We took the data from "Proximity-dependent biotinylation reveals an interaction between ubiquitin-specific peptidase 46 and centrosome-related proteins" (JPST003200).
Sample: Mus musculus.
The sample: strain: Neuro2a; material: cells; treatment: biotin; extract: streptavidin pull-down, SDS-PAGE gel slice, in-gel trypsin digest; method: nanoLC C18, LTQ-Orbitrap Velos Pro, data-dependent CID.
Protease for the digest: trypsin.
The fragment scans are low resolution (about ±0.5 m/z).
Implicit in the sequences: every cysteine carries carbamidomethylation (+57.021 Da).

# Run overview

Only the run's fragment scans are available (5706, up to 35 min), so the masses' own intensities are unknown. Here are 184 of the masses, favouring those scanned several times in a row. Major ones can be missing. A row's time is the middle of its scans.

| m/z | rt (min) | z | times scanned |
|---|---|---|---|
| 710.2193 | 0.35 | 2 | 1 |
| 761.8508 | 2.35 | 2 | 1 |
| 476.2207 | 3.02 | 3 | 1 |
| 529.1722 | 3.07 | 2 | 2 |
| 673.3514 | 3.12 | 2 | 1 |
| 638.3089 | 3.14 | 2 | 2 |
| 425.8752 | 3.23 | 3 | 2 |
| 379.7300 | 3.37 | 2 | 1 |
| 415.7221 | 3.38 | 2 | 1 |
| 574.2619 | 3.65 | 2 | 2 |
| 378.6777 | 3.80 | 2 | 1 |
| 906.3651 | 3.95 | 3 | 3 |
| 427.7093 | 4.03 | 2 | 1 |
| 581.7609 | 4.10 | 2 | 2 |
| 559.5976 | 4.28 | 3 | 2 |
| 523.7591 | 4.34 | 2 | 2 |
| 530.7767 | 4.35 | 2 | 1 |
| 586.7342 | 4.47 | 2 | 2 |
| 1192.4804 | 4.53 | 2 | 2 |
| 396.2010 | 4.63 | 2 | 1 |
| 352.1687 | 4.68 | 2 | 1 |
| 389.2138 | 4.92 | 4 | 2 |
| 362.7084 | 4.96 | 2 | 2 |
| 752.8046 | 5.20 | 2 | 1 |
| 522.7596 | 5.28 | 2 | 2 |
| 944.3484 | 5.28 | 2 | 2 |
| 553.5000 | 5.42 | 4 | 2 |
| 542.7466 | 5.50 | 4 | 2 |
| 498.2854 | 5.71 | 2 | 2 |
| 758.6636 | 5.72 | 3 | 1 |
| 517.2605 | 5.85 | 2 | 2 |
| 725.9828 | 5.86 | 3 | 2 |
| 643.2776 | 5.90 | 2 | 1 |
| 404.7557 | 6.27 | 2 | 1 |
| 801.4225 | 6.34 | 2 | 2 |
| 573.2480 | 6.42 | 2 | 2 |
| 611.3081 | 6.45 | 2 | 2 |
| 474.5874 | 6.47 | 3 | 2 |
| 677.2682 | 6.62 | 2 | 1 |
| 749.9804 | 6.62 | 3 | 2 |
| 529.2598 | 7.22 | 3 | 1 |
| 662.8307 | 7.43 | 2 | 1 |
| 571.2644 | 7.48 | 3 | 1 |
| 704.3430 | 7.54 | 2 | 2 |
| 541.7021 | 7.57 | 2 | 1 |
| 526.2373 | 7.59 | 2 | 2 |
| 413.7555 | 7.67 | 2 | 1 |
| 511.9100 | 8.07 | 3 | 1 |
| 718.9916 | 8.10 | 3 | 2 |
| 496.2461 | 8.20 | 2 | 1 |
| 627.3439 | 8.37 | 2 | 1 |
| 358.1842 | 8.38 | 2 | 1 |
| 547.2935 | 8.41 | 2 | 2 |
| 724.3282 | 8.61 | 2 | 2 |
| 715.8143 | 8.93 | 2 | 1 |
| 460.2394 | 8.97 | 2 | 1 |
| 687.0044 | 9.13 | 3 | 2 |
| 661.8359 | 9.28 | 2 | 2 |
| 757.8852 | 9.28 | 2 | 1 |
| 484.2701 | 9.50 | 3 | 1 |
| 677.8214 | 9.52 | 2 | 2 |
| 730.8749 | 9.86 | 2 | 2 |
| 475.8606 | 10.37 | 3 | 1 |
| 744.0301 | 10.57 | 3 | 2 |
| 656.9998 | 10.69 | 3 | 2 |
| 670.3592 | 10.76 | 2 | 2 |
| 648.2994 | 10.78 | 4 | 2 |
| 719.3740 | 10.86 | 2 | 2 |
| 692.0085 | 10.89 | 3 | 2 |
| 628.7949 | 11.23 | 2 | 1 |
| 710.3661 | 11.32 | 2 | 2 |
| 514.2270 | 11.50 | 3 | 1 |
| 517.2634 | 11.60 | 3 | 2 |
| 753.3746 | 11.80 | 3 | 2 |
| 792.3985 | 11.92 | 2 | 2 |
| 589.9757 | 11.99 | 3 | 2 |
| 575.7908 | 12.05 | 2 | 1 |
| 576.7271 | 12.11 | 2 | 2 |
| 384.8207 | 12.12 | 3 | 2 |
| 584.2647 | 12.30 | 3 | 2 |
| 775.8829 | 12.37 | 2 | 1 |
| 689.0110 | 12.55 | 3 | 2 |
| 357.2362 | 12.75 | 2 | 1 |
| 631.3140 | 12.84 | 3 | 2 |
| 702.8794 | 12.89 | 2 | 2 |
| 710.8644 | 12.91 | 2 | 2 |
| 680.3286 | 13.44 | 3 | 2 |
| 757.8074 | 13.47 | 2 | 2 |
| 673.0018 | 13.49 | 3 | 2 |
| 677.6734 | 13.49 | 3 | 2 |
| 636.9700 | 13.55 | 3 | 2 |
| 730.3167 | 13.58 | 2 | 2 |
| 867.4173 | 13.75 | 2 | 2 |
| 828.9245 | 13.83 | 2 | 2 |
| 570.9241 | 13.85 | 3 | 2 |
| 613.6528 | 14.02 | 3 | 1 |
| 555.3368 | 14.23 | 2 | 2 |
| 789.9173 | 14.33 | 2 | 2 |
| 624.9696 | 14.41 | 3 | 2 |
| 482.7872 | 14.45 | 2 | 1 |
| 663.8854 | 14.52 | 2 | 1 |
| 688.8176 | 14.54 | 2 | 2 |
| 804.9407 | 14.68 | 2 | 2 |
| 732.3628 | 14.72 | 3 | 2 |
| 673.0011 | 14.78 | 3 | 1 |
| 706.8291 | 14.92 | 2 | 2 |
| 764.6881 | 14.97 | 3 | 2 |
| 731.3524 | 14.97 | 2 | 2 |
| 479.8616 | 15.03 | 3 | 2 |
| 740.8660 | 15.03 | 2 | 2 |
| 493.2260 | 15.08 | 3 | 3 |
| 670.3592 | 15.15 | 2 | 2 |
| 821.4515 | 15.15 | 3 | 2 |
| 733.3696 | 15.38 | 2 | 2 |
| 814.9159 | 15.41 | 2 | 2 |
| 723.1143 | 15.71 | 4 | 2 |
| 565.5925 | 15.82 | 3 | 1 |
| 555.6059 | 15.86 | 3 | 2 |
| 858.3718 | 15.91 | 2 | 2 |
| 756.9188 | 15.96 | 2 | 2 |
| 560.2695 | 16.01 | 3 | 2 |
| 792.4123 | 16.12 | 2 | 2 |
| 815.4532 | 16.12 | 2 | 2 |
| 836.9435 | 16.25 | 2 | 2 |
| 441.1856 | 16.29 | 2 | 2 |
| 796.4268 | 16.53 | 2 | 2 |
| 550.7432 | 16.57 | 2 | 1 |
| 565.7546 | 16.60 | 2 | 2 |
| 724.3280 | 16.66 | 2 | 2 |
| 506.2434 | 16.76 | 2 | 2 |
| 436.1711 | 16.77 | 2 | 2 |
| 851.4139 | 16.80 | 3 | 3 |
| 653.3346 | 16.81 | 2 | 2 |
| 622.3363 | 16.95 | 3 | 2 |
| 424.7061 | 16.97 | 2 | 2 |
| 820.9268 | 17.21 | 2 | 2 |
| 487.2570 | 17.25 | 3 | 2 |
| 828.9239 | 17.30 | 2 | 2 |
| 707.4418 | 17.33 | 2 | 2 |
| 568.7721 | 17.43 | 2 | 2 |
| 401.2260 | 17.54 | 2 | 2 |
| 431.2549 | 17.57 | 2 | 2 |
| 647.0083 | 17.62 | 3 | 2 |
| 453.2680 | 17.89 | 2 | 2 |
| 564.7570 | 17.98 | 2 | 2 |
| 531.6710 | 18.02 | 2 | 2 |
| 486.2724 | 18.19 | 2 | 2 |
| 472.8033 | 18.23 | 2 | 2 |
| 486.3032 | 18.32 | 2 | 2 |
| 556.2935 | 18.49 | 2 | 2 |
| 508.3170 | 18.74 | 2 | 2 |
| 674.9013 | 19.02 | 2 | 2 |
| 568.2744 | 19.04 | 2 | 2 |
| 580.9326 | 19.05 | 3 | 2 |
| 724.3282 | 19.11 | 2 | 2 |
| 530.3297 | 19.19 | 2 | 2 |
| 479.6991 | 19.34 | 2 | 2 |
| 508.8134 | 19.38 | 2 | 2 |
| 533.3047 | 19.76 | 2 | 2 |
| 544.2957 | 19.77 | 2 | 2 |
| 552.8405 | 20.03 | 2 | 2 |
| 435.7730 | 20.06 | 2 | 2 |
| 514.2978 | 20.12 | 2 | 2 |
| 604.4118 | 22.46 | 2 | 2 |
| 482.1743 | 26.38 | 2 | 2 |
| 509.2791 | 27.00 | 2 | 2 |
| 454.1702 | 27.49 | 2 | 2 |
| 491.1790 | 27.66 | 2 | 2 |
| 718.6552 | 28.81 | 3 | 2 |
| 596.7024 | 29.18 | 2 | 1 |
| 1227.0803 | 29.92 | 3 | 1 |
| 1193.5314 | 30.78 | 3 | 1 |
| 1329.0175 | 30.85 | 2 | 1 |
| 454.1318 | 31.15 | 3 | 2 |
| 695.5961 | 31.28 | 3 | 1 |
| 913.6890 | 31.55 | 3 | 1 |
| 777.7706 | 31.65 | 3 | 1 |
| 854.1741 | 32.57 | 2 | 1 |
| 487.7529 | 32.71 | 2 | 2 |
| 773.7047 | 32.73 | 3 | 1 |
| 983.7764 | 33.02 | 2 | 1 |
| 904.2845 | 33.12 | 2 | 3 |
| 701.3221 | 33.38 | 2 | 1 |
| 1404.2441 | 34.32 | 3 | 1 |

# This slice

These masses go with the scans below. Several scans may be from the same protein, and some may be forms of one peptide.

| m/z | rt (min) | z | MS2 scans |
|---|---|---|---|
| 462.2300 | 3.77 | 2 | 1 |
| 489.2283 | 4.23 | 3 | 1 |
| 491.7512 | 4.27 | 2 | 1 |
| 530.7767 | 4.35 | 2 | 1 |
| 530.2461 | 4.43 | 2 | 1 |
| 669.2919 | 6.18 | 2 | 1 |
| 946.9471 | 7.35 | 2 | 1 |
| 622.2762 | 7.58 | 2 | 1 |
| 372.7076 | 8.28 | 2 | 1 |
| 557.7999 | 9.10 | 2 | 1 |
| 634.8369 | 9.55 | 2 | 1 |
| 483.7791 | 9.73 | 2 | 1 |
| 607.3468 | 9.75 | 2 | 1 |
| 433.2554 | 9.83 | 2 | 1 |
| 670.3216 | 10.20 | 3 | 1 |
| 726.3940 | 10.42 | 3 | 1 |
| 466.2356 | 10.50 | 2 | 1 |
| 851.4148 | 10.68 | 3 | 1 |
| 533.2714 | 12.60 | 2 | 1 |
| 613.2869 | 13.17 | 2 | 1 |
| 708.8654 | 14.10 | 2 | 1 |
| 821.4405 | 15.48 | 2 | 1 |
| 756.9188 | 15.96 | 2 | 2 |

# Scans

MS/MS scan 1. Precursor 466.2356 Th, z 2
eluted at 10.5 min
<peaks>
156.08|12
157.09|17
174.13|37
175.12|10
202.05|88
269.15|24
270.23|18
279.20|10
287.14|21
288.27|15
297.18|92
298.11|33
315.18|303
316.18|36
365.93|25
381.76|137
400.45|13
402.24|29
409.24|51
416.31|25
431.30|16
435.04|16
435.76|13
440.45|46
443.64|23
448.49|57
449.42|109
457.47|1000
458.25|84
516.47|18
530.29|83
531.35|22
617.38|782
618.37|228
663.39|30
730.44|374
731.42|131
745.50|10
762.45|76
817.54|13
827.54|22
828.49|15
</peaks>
Suggested sequence: NSISNFLH [0.99]
Protein: Acetyl-CoA carboxylase 1 (Acaca, Q5SWU9)
Peak annotations: p-H2O²⁺ = 457.47, y5 = 617.38, y6 = 730.44, b3 = 315.18, y5 13C = 618.37, y6 13C = 731.42, b3-H2O = 297.18, b2 = 202.05, y4 = 530.29, y7²⁺ = 409.24, a2 = 174.13, b6 = 663.39, b4 = 402.24, y3 = 416.31, y6²⁺ = 365.93, y2 = 269.15, y4 13C = 531.35, a3 = 287.14, y1 = 156.08

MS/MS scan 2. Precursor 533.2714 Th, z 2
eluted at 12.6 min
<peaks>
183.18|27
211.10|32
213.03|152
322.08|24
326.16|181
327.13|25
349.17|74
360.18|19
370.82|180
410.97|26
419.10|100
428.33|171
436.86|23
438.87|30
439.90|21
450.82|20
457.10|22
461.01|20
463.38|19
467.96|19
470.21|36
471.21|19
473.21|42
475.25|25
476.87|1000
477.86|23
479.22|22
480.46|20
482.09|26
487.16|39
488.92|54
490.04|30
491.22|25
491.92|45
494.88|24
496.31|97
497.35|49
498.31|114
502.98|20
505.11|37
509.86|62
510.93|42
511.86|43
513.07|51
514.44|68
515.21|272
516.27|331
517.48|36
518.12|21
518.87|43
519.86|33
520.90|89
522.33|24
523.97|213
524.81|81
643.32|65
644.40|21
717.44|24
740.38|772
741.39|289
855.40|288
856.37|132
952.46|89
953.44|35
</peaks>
Suggested sequence: LPDPFFSSR [0.99]
Protein: Acetyl-CoA carboxylase 1 (Acaca, Q5SWU9)
Peak annotations: y8²⁺ = 476.87, y6 = 740.38, y6 13C = 741.39, y7 = 855.40, b3 = 326.16, y6²⁺ = 370.82, y7²⁺ = 428.33, y7 13C = 856.37, y4 = 496.31, y8 = 952.46, y3 = 349.17, y5 = 643.32, y8 13C = 953.44, b2 = 211.10, a2 = 183.18, b6 = 717.44, y4-NH3 = 479.22, y5 13C = 644.40

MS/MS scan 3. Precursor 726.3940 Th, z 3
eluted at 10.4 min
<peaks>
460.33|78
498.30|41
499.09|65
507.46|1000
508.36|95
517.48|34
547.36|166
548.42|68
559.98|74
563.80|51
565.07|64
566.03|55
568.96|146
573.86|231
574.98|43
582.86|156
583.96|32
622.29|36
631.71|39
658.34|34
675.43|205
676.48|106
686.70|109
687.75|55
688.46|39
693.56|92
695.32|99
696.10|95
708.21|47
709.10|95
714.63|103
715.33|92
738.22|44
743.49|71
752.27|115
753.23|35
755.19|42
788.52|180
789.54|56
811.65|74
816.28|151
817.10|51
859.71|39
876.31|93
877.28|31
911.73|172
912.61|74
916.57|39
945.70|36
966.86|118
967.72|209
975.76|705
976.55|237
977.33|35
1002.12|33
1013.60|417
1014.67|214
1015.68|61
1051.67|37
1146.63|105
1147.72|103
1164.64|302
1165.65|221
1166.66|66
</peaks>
Suggested sequence: VQQAELHTGSLPQIQSTALR [0.99]
Protein: Acetyl-CoA carboxylase 1 (Acaca, Q5SWU9)
Peak annotations: y9²⁺ = 507.46, y18²⁺ = 975.76, y9 = 1013.60, b11 = 1164.64, b11-H2O²⁺ = 573.86, b11 13C = 1165.65, y9 13C = 1014.67, y6 = 675.43, y7 = 788.52, y17²⁺ = 911.73, y5 = 547.36, b11²⁺ = 582.86, b15²⁺ = 816.28, b14²⁺ = 752.27, y13²⁺ or b13-H2O²⁺ = 686.70, y6 13C = 676.48, b11-H2O = 1146.63, b13²⁺ = 695.32, y16²⁺ = 876.31, y19³⁺ = 693.56, y4 = 460.33, y15²⁺ = 811.65, y5 13C = 548.42, y7 13C = 789.54, y10²⁺ = 563.80, y14²⁺ = 755.19, y8 = 916.57, b10 = 1051.67, b18²⁺ = 945.70, b19²⁺ = 1002.12

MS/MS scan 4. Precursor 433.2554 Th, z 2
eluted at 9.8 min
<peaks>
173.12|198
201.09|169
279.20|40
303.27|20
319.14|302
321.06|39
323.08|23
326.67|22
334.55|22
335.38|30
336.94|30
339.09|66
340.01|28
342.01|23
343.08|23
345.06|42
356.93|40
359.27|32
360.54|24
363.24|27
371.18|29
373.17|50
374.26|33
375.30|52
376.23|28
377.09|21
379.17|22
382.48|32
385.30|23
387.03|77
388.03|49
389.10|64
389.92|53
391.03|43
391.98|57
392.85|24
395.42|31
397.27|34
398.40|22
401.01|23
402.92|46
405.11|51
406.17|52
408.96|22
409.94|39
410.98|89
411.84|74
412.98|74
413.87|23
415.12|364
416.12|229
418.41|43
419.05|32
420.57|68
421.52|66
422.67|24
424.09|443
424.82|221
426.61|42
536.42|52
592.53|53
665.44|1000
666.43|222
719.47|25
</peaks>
Suggested sequence: TVEYLIK [0.90]
Protein: Acetyl-CoA carboxylase 1 (Acaca, Q5SWU9)
Peak annotations: y5 = 665.44, p-H2O²⁺ = 424.09, y5 13C = 666.43, a2 = 173.12, b2 = 201.09, y4 = 536.42, y3 = 373.17, b6 = 719.47

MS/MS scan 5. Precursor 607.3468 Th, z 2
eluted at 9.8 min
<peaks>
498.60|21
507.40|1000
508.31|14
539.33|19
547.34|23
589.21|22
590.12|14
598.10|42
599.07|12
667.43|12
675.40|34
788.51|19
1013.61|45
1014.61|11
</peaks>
Against scan 3, the neutral mass is about 963.48 Da lighter. Recurring here: scan 3's y5, y6, y9 and y9²⁺.
Suggested sequence: SLPQIQSTALR [0.85]
Protein: Acetyl-CoA carboxylase 1 (Acaca, Q5SWU9)
Peak annotations: y9²⁺ = 507.40, y9 = 1013.61, y6 = 675.40, y5 = 547.34, b5 = 539.33, b6 = 667.43, y9 13C = 1014.61

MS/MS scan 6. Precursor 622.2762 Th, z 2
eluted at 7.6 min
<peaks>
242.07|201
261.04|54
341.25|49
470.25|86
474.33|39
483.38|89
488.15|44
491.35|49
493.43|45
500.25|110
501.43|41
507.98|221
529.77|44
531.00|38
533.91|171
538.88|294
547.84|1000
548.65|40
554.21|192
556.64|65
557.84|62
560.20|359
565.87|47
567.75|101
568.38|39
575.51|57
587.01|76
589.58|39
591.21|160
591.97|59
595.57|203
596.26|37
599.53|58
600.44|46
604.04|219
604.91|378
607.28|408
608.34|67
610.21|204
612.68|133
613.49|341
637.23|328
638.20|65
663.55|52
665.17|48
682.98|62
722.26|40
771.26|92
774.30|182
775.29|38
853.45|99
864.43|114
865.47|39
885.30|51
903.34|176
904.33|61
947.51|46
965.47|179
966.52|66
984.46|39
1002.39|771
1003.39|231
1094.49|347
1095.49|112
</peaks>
Suggested sequence: LQVEHPCTEM [0.99]
Protein: Acetyl-CoA carboxylase 1 (Acaca, Q5SWU9) (or a close relative)
Peak annotations: b9²⁺ = 547.84, y8 = 1002.39, b5 = 607.28, b9 = 1094.49, p-H2O²⁺ = 613.49, y5 = 637.23, y8 13C = 1003.39, b2 = 242.07, y6 = 774.30, b8 = 965.47, y7 = 903.34, b7 = 864.43, b9 13C = 1095.49, b8²⁺ = 483.38, b4 = 470.25, b5 13C = 608.34, b8 13C = 966.52, y5 13C = 638.20, y7 13C = 904.33, y2-H2O = 261.04, y7-H2O = 885.30, b3 = 341.25, y9²⁺ = 565.87, b8-H2O = 947.51, b7 13C = 865.47, y8-H2O = 984.46, y6 13C = 775.29

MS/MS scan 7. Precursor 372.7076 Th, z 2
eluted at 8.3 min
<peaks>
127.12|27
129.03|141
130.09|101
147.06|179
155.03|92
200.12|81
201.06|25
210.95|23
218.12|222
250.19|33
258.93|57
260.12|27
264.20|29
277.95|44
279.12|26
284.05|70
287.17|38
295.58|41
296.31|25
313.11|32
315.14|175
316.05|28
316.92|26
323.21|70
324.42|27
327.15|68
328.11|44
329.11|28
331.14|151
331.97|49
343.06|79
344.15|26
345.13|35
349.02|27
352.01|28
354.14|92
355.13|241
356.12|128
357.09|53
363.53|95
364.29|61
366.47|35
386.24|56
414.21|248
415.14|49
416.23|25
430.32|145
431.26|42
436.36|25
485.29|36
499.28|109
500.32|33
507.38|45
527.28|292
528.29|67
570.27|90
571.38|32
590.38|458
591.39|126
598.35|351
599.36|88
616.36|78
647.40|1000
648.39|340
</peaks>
Suggested sequence: PGCVIAK [0.99]
Protein: Acetyl-CoA carboxylase 1 (Acaca, Q5SWU9)
Peak annotations: y6 = 647.40, y5 = 590.38, b6 = 598.35, y6 13C = 648.39, b5 = 527.28, b4 = 414.21, y2 = 218.12, y1 = 147.06, b3 = 315.14, y3 = 331.14, y4 = 430.32, y1-H2O = 129.03, y5 13C = 591.39, a5 = 499.28, p-H2O²⁺ = 363.53, b2 = 155.03, a6 = 570.27, b6 13C = 599.36, y2-H2O = 200.12, b5 13C = 528.29, a4 = 386.24, b4 13C = 415.14, y4 13C = 431.26, a3 = 287.17, a2 = 127.12

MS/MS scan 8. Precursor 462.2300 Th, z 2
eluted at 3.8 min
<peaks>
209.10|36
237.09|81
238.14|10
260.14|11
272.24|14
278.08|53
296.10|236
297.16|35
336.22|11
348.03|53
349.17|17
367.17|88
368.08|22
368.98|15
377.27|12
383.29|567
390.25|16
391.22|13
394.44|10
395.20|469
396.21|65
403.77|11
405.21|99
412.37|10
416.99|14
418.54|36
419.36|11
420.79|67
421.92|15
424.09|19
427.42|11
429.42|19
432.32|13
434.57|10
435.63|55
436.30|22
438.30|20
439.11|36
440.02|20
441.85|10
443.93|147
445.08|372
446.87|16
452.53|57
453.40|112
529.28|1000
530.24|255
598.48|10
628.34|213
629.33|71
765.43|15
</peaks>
Suggested sequence: SAHVPCPR [0.99]
Protein: Acetyl-CoA carboxylase 1 (Acaca, Q5SWU9)
Peak annotations: y4 = 529.28, y6²⁺ = 383.29, b4 = 395.20, y4 13C = 530.24, b3 = 296.10, y5 = 628.34, p-H2O²⁺ = 453.40, a4 = 367.17, y5 13C = 629.33, b4 13C = 396.21, b3-H2O = 278.08

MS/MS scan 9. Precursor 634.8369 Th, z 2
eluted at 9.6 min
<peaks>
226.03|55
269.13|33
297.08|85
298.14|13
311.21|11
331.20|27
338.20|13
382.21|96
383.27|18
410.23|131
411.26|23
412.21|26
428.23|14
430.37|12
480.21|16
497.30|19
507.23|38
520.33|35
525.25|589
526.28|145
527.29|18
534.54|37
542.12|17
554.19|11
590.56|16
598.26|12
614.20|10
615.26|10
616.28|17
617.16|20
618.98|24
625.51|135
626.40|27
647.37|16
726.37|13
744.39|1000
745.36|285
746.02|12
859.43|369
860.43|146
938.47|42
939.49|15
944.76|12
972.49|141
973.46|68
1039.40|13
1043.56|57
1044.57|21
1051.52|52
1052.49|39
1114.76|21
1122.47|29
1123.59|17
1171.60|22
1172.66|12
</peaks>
Compared with scan 7, the neutral mass is about 524.26 Da heavier. The peaks in common include scan 7's y3. Moved by the same mass: that scan's b4 to 938.47 (b10 here), b5 to 1051.52 (b11 here), b6 to 1122.47 (b12 here), y6 to 1171.60 (y12 here).
Suggested sequence: PGAALDPGCVIAK [0.99]
Protein: Acetyl-CoA carboxylase 1 (Acaca, Q5SWU9)
Peak annotations: y7 = 744.39, b6 = 525.25, y8 = 859.43, y7 13C = 745.36, y8 13C = 860.43, b6 13C = 526.28, y9 = 972.49, b5 = 410.23, a5 = 382.21, b4 = 297.08, y9 13C = 973.46, y10 = 1043.56, b3 = 226.03, b11 = 1051.52, b10 = 938.47, b11 13C = 1052.49, b6-H2O = 507.23, a4 = 269.13, b12 = 1122.47, y3 = 331.20, y4-H2O = 412.21, b5 13C = 411.26, y12 = 1171.60, y10 13C = 1044.57, b12 13C = 1123.59, b10 13C = 939.49, y12 13C = 1172.66

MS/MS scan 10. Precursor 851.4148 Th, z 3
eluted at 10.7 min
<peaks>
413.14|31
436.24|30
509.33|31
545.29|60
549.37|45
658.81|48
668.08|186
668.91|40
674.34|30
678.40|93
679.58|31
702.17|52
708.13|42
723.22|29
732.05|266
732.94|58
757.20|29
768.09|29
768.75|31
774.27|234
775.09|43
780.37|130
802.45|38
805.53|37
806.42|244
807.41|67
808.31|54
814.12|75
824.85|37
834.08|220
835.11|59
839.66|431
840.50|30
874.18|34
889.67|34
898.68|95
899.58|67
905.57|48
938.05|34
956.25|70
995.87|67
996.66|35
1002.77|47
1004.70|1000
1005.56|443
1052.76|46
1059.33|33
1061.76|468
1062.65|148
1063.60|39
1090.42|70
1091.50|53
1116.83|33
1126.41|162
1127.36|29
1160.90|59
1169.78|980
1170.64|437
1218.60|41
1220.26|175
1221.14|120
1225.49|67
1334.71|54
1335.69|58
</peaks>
Suggested sequence: ITSENPDEGFKPSSGTVQELNFR [0.99]
Protein: Acetyl-CoA carboxylase 1 (Acaca, Q5SWU9) (or a close relative)
Peak annotations: y18²⁺ = 1004.70, y21²⁺ = 1169.78, y19²⁺ = 1061.76, y13²⁺ = 732.05, y6 = 806.42, b15²⁺ or y21-H2O³⁺ = 774.27, y15²⁺ = 834.08, y12²⁺ = 668.08, y22²⁺ = 1220.26, y20²⁺ = 1126.41, y21³⁺ = 780.37, y16²⁺ = 898.68, y5 = 678.40, b10 = 1090.42, y6 13C = 807.41, b5 = 545.29, y12 = 1334.71, b10 13C = 1091.50, y7 = 905.57, y4 = 549.37, b11 = 1218.60, y14²⁺ = 805.53, b18²⁺ = 938.05, y5 13C = 679.58, y3 = 436.24, b7 = 757.20

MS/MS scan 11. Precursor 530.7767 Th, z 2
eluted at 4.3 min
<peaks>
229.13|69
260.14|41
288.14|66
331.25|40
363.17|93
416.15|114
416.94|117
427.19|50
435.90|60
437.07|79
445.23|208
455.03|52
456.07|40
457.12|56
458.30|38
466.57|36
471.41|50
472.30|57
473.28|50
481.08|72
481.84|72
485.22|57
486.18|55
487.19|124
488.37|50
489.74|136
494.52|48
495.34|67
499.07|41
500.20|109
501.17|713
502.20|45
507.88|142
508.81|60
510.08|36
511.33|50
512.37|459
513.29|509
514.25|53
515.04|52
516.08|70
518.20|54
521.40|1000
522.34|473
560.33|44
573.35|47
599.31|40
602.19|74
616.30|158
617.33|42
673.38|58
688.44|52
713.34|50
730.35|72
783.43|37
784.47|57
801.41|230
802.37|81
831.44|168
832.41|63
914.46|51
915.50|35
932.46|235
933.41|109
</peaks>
Suggested sequence: KMQLDNPSK [0.99]
Protein: Acetyl-CoA carboxylase 1 (Acaca, Q5SWU9)
Peak annotations: p-H2O²⁺ = 521.40, b4 = 501.17, y8 = 932.46, y7 = 801.41, y4 = 445.23, b5 = 616.30, y8 13C = 933.41, y7 13C = 802.37, b6 = 730.35, y6 = 673.38, y7-NH3 = 784.47, b6-NH3 = 713.34, y4-H2O = 427.19, b4 13C = 502.20, y5 = 560.33, b5 13C = 617.33, b2 = 260.14, b5-NH3 = 599.31, y3 = 331.25, y7-H2O = 783.43

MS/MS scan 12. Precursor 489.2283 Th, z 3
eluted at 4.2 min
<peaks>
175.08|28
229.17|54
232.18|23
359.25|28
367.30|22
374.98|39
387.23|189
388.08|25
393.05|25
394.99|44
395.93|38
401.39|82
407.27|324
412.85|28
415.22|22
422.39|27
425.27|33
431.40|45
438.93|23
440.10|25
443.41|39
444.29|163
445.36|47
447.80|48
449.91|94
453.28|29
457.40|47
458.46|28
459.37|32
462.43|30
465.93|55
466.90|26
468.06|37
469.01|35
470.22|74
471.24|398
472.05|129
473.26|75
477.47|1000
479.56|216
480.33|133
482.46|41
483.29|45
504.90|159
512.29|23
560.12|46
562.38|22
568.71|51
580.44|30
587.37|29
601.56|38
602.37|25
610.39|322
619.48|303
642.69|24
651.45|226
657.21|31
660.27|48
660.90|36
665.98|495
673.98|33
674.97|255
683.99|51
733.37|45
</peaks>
Suggested sequence: VETQFQNGHYDK [0.99]
Protein: Acetyl-CoA carboxylase 1 (Acaca, Q5SWU9)
Peak annotations: y10-H2O²⁺ = 610.39, y10²⁺ or y5 = 619.48, y11-H2O²⁺ = 674.97, b11-H2O²⁺ = 651.45, y8²⁺ = 504.90, b2 = 229.17, y3 = 425.27, y4 = 562.38

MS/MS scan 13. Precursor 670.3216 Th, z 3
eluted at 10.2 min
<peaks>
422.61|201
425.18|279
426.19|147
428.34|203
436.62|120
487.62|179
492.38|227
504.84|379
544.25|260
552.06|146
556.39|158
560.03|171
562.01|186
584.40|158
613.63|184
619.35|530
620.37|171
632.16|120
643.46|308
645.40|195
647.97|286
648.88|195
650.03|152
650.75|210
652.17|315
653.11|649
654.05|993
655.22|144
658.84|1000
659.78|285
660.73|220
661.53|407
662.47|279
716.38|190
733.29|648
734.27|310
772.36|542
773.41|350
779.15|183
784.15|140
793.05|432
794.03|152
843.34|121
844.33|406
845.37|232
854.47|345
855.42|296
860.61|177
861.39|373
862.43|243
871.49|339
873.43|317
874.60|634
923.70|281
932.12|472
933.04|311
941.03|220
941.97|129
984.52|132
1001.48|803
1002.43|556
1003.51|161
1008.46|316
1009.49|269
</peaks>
Against scan 12, the neutral mass is about 543.28 Da heavier. Shared peaks include scan 12's y3 and y8²⁺. Shifted by that mass: that scan's b2 to 772.36 (b6 here).
Suggested sequence: [-17.0265]-QYLRVETQFQNGHYDK [0.99]
Protein: Acetyl-CoA carboxylase 1 (Acaca, Q5SWU9)
Peak annotations: b8 = 1001.48, y6 = 733.29, b14²⁺ = 874.60, b8 13C = 1002.43, b6 = 772.36, y5 or y10²⁺ = 619.35, b15²⁺ = 932.12, b13²⁺ = 793.05, y8²⁺ = 504.84, y7 = 861.39, b6 13C = 773.41, b7 = 873.43, y8 = 1008.46, y6 13C = 734.27, b5 = 643.46, y3 = 425.18, b4 = 544.25, y7 13C = 862.43, b8-H2O²⁺ = 492.38, y7-H2O = 843.34

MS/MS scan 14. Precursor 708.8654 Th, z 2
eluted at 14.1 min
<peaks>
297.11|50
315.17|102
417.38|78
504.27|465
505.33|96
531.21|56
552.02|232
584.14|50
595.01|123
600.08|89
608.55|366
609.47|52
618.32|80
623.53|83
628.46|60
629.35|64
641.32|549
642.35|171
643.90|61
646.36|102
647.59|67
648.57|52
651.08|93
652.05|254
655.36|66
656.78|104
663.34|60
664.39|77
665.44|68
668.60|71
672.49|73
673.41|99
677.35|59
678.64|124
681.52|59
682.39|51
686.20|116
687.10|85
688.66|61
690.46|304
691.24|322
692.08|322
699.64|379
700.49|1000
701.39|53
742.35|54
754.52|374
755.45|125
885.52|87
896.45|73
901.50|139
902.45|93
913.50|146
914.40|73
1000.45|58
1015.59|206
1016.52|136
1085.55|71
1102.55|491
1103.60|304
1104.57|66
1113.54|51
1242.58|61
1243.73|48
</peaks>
Relative to scan 1, this peptide measures about 485.26 Da heavier. Recurring here: that scan's b3 and b6. Moved by the same mass: scan 1's y1 to 641.32 (y5 here), y2 to 754.52 (y6 here), y3 to 901.50 (y7 here), y4 to 1015.59 (y8 here), y5 to 1102.55 (y9 here).
Suggested sequence: NSISNFLHSLER [0.99]
Protein: Acetyl-CoA carboxylase 1 (Acaca, Q5SWU9)
Peak annotations: y5 = 641.32, y9 = 1102.55, y4 = 504.27, p-H2O²⁺ = 699.64, y6 = 754.52, y10²⁺ = 608.55, y9 13C = 1103.60, y11²⁺ = 652.05, y9²⁺ = 552.02, y8 = 1015.59, y5 13C = 642.35, b8 = 913.50, y7 = 901.50, y8 13C = 1016.52, y6 13C = 755.45, b3 = 315.17, b6-NH3 = 646.36, y4 13C = 505.33, y7 13C = 902.45, y3 = 417.38, b8 13C = 914.40, b8-NH3 = 896.45, b11 = 1242.58, b6 = 663.34, b9 = 1000.45, b10 = 1113.54, b3-H2O = 297.11, b11 13C = 1243.73

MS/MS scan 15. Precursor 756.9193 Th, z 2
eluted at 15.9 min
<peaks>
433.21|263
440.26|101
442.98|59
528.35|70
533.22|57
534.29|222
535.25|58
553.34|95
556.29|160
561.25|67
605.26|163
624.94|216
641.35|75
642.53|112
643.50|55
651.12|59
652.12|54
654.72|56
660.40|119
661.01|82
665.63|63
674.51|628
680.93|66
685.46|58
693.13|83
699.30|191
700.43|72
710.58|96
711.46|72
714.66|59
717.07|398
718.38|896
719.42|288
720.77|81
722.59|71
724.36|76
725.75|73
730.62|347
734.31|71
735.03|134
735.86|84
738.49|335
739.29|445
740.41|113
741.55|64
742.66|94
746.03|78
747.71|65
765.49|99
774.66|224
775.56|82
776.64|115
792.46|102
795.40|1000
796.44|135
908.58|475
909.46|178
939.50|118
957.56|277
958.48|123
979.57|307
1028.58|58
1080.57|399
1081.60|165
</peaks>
Suggested sequence: IIEEAPAAIATPAVF [0.99]
Protein: Acetyl-CoA carboxylase 1 (Acaca, Q5SWU9)
Peak annotations: b8 = 795.40, y7 = 718.38, b9 = 908.58, b11 = 1080.57, b10 = 979.57, y7 13C = 719.42, y10 = 957.56, y4 = 433.21, y5 = 534.29, b9 13C = 909.46, b11 13C = 1081.60, y6 = 605.26, b5 = 556.29, b8 13C = 796.44, y10 13C = 958.48, y10-H2O = 939.50, b7 = 724.36, a5 = 528.35, y11 = 1028.58, y5 13C = 535.25

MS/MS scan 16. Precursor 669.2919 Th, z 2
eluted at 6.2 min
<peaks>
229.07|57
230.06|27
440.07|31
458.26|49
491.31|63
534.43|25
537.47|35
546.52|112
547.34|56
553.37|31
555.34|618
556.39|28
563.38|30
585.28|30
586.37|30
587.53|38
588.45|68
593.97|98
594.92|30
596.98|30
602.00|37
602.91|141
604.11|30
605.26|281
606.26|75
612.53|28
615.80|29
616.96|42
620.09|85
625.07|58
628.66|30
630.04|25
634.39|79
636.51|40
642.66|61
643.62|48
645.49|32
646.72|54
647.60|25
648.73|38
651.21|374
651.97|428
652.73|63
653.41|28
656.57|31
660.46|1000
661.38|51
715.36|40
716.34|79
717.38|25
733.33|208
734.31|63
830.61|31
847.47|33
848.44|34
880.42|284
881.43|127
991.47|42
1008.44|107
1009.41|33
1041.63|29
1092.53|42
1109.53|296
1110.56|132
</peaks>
Suggested sequence: VETQFQNGHYD [0.99]
Protein: Acetyl-CoA carboxylase 1 (Acaca, Q5SWU9)
Peak annotations: p-H2O²⁺ = 660.46, y9²⁺ = 555.34, y9 = 1109.53, y7 = 880.42, y5 = 605.26, y6 or b6 = 733.33, b10²⁺ = 602.91, y9 13C = 1110.56, y7 13C = 881.43, y9-H2O²⁺ = 546.52, y8 = 1008.44, b10-H2O²⁺ = 593.97, y10²⁺ = 620.09, y5 13C = 606.26, y4 = 491.31, b2 = 229.07, b4 = 458.26, y9-NH3 = 1092.53, y8-NH3 = 991.47, y8 13C = 1009.41, b7 = 847.47, b9 = 1041.63

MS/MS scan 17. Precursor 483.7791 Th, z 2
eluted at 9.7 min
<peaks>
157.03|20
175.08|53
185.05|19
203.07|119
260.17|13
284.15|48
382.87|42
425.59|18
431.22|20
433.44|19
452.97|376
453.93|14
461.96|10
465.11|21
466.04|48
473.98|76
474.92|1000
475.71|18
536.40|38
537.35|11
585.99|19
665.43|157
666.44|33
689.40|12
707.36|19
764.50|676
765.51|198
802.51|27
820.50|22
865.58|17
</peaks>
Compared with scan 4, this peptide measures about 101.05 Da heavier. Shared peaks include scan 4's y4 and y5. Moved by the same mass: that scan's b6 to 820.50 (b7 here).
Suggested sequence: TTVEYLIK [0.99]
Protein: Acetyl-CoA carboxylase 1 (Acaca, Q5SWU9)
Peak annotations: p-H2O²⁺ = 474.92, y6 = 764.50, y6 13C = 765.51, y5 = 665.43, b2 = 203.07, a2 = 175.08, b3-H2O = 284.15, y6²⁺ = 382.87, y4 = 536.40, y5 13C = 666.44, b7-H2O = 802.51, b7 = 820.50, b4 = 431.22, b6 = 707.36, b6-H2O = 689.40, y4 13C = 537.35

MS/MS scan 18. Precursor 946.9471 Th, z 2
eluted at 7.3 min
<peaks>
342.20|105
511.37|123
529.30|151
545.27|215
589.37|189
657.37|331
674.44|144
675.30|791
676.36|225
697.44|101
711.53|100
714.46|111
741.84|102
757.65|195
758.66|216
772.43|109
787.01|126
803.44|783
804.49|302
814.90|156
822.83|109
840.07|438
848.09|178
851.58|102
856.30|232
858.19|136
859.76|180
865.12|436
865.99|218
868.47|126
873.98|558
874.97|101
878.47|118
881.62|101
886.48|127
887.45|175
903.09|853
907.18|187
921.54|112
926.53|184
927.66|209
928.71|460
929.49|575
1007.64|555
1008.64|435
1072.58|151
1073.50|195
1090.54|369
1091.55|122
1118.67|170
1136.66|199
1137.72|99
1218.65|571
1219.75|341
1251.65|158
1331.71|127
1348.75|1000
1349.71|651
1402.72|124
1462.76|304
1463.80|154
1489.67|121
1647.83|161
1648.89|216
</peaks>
Against scan 10, the neutral mass is about 659.34 Da lighter. Shared peaks include that scan's b5, b10 and b11. Shifted by that mass, divided by the ion's charge: that scan's y12 to 675.30 (y7 here), y21²⁺ to 840.07 (y16²⁺ here).
Suggested sequence: ITSENPDEGFKPSSGTVQ [0.99]
Protein: Acetyl-CoA carboxylase 1 (Acaca, Q5SWU9) (or a close relative)
Peak annotations: y13 = 1348.75, y7 = 675.30, y8 = 803.44, y13 13C = 1349.71, b11 = 1218.65, b17²⁺ = 873.98, y10 = 1007.64, y16²⁺ = 840.07, y10 13C = 1008.64, b10 = 1090.54, b11 13C = 1219.75, y7-H2O = 657.37, y14 = 1462.76, y8 13C = 804.49, y7 13C = 676.36, b5 = 545.27, y11 = 1136.66, b10-NH3 = 1073.50, b9-NH3 = 926.53, b16 = 1647.83, y12 = 1251.65, y14 13C = 1463.80, b10-H2O = 1072.58, b8 = 886.48, y13-NH3 = 1331.71, b8-H2O = 868.47, b13 = 1402.72, b10 13C = 1091.55, b14 = 1489.67, y17-H2O²⁺ = 881.62, y11 13C = 1137.72

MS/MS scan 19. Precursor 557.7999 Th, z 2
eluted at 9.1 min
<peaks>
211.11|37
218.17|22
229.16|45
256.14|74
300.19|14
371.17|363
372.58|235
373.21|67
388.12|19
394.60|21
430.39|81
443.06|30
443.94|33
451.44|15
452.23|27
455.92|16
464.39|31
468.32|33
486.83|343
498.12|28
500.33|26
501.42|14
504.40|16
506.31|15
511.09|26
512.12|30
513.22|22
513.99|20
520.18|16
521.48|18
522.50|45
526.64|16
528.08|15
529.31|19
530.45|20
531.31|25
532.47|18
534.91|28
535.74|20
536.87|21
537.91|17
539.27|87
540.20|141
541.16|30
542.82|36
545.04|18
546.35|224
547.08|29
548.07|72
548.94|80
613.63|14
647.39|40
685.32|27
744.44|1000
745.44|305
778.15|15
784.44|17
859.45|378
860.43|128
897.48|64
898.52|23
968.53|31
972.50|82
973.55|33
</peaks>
Against scan 9, the neutral mass is about 154.07 Da lighter. Shared peaks include scan 9's y7, y8 and y9. Moved by the same mass: scan 9's b5 to 256.14 (b3 here), b6 to 371.17 (b4 here), b11 to 897.48 (b9 here), b12 to 968.53 (b10 here).
Suggested sequence: AALDPGCVIAK [0.99]
Protein: Acetyl-CoA carboxylase 1 (Acaca, Q5SWU9)
Peak annotations: y7 = 744.44, y8 = 859.45, b4 = 371.17, y9²⁺ = 486.83, y7 13C = 745.44, y7²⁺ = 372.58, y8 13C = 860.43, y9 = 972.50, y4 or y8²⁺ = 430.39, p-H2O²⁺ = 548.94, b3 = 256.14, b9 = 897.48, y10²⁺ = 522.50, y6 = 647.39, b5 = 468.32, y9 13C = 973.55, b10 = 968.53, b7 = 685.32, b9 13C = 898.52, y2 = 218.17

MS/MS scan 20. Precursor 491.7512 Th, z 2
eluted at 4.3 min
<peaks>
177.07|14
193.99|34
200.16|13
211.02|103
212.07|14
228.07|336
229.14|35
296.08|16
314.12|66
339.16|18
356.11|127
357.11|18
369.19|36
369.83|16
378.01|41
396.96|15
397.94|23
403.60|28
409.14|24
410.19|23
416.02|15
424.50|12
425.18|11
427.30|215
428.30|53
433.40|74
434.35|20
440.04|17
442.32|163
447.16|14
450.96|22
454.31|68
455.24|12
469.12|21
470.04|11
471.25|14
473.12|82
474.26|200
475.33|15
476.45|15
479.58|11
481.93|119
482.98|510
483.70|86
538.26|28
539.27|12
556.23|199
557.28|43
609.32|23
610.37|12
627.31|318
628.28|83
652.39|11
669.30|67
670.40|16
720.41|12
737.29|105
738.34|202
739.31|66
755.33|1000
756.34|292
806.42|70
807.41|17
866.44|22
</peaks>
Suggested sequence: VQQAELHTG [0.99]
Protein: Acetyl-CoA carboxylase 1 (Acaca, Q5SWU9)
Peak annotations: y7 = 755.33, p-H2O²⁺ = 482.98, b2 = 228.07, y6 = 627.31, y7 13C = 756.34, y4 or b4 = 427.30, y7-NH3 = 738.34, y5 or b5 = 556.23, y8²⁺ = 442.32, b3 = 356.11, y7-H2O = 737.29, b2-NH3 = 211.02, p-NH3²⁺ = 483.70, y6 13C = 628.28, b7 = 806.42, b6 = 669.30, y3 = 314.12, y7-NH3 13C = 739.31, y7-H2O²⁺ = 369.19, y6-H2O = 609.32, y8-NH3 = 866.44, b3 13C = 357.11, b7 13C = 807.41, b6 13C = 670.40, y6-H2O 13C = 610.37

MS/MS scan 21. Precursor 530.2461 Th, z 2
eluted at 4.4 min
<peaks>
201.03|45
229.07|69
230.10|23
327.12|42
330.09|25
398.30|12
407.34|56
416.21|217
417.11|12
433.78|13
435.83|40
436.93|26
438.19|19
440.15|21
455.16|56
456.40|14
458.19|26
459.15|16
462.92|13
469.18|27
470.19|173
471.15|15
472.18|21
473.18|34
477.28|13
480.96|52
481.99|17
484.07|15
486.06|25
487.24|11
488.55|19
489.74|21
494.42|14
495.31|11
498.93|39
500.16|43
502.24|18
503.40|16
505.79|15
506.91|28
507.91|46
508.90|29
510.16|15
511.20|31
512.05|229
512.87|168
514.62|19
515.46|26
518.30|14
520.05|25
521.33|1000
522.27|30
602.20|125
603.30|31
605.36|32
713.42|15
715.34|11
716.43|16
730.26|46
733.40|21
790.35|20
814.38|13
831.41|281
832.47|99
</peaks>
Relative to scan 16, this peptide measures about 278.09 Da lighter. Recurring here: scan 16's b2 and b4. Shifted by that mass, divided by the ion's charge: scan 16's y5 to 327.12 (y3 here), y7 to 602.20 (y5 here), y8 to 730.26 (y6 here), y9 to 831.41 (y7 here), y9²⁺ to 416.21 (y7²⁺ here).
Suggested sequence: VETQFQNGH [0.99]
Protein: Acetyl-CoA carboxylase 1 (Acaca, Q5SWU9)
Peak annotations: p-H2O²⁺ = 521.33, y7 = 831.41, y7²⁺ = 416.21, y5 = 602.20, y7 13C = 832.47, b2 = 229.07, y4 = 455.16, y6 = 730.26, a2 = 201.03, y3 = 327.12, b5 = 605.36, y5 13C = 603.30, b4 = 458.19, b3 = 330.09, b6 = 733.40, b4-H2O = 440.15

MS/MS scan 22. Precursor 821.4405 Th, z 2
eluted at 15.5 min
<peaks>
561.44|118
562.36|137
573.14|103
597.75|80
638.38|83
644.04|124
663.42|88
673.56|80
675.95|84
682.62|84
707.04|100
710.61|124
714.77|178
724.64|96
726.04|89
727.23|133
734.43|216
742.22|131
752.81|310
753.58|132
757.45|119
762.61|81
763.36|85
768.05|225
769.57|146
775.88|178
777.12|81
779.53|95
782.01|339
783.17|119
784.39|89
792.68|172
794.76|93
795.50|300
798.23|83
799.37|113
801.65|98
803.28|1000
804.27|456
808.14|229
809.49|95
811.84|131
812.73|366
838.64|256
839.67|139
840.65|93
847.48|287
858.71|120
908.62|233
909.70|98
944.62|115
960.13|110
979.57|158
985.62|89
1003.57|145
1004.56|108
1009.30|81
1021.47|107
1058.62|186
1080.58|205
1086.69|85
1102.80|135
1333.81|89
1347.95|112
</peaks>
Compared with scan 15, this peptide measures about 129.04 Da heavier. Recurring here: scan 15's b8, b9, b10 and b11. Moved by the same mass: scan 15's y4 to 562.36 (y5 here), y5 to 663.42 (y6 here), y6 to 734.43 (y7 here), y7 to 847.48 (y8 here), y10 to 1086.69 (y11 here).
Suggested sequence: IIEEAPAAIATPAVFE [0.85]
Protein: Acetyl-CoA carboxylase 1 (Acaca, Q5SWU9)
Peak annotations: p-H2O²⁺ = 812.73, b8 = 795.50, y8 = 847.48, b9 = 908.62, y7 = 734.43, b11 = 1080.58, b10 = 979.57, y5 = 562.36, b9 13C = 909.70, y6 = 663.42, y11 = 1086.69

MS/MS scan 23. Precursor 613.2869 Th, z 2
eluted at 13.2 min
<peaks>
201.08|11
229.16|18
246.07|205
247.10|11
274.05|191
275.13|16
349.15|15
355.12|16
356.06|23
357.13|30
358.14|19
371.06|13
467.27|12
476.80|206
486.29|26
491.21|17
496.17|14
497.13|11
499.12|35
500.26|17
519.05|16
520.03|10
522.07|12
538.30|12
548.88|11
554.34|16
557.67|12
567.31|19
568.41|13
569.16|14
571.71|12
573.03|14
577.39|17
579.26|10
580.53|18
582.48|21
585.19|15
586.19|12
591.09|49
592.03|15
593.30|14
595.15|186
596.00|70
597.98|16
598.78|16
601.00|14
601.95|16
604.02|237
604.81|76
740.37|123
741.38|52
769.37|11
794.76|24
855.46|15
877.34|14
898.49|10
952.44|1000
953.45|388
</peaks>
Against scan 2, the neutral mass is about 160.03 Da heavier. Recurring here: that scan's y6, y8 and y8²⁺. Shifted by that mass: that scan's b3 to 486.29 (b4 here).
Suggested sequence: CLPDPFFSSR [0.95]
Protein: Acetyl-CoA carboxylase 1 (Acaca, Q5SWU9)
Peak annotations: y8 = 952.44, y8 13C = 953.45, p-H2O²⁺ = 604.02, y8²⁺ = 476.80, a2 = 246.07, b2 = 274.05, y6 = 740.37, y6 13C = 741.38, b4 = 486.29

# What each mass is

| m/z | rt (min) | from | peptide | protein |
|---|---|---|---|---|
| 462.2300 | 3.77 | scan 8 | SAHVPCPR | Acaca |
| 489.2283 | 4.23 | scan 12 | VETQFQNGHYDK | Acaca |
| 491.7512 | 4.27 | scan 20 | VQQAELHTG | Acaca |
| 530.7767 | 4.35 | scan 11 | KMQLDNPSK | Acaca |
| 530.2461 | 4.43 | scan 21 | VETQFQNGH | Acaca |
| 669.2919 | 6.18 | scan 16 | VETQFQNGHYD | Acaca |
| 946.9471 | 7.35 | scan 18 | ITSENPDEGFKPSSGTVQ | Acaca (or a close relative) |
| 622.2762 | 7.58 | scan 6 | LQVEHPCTEM | Acaca (or a close relative) |
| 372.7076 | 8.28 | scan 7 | PGCVIAK | Acaca |
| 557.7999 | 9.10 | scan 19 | AALDPGCVIAK | Acaca |
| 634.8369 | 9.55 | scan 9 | PGAALDPGCVIAK | Acaca |
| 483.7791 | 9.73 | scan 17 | TTVEYLIK | Acaca |
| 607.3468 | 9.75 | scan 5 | SLPQIQSTALR | Acaca |
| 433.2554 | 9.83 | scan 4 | TVEYLIK | Acaca |
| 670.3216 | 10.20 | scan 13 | [-17.0265]-QYLRVETQFQNGHYDK | Acaca |
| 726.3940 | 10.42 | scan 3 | VQQAELHTGSLPQIQSTALR | Acaca |
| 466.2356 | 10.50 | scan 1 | NSISNFLH | Acaca |
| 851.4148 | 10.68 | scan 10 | ITSENPDEGFKPSSGTVQELNFR | Acaca (or a close relative) |
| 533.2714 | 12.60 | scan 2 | LPDPFFSSR | Acaca |
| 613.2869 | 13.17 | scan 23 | CLPDPFFSSR | Acaca |
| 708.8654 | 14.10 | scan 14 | NSISNFLHSLER | Acaca |
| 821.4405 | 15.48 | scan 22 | IIEEAPAAIATPAVFE | Acaca |
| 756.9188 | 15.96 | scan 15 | IIEEAPAAIATPAVF | Acaca |

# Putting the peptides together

- Scans 1, 2, 3, 4, 5, 6, 7, 8, 9, 10, 11, 12, 13, 14, 15, 16, 17, 18, 19, 20, 21, 22 and 23: 23 peptides of Acetyl-CoA carboxylase 1 (Acaca, Q5SWU9). These scans cover residues 386-401, 441-450, 494-501, 509-531, 588-595, 645-656, 804-844, 867-876 and 992-1007 of its 2345 residues. 3 of the peptides could also come from a close relative.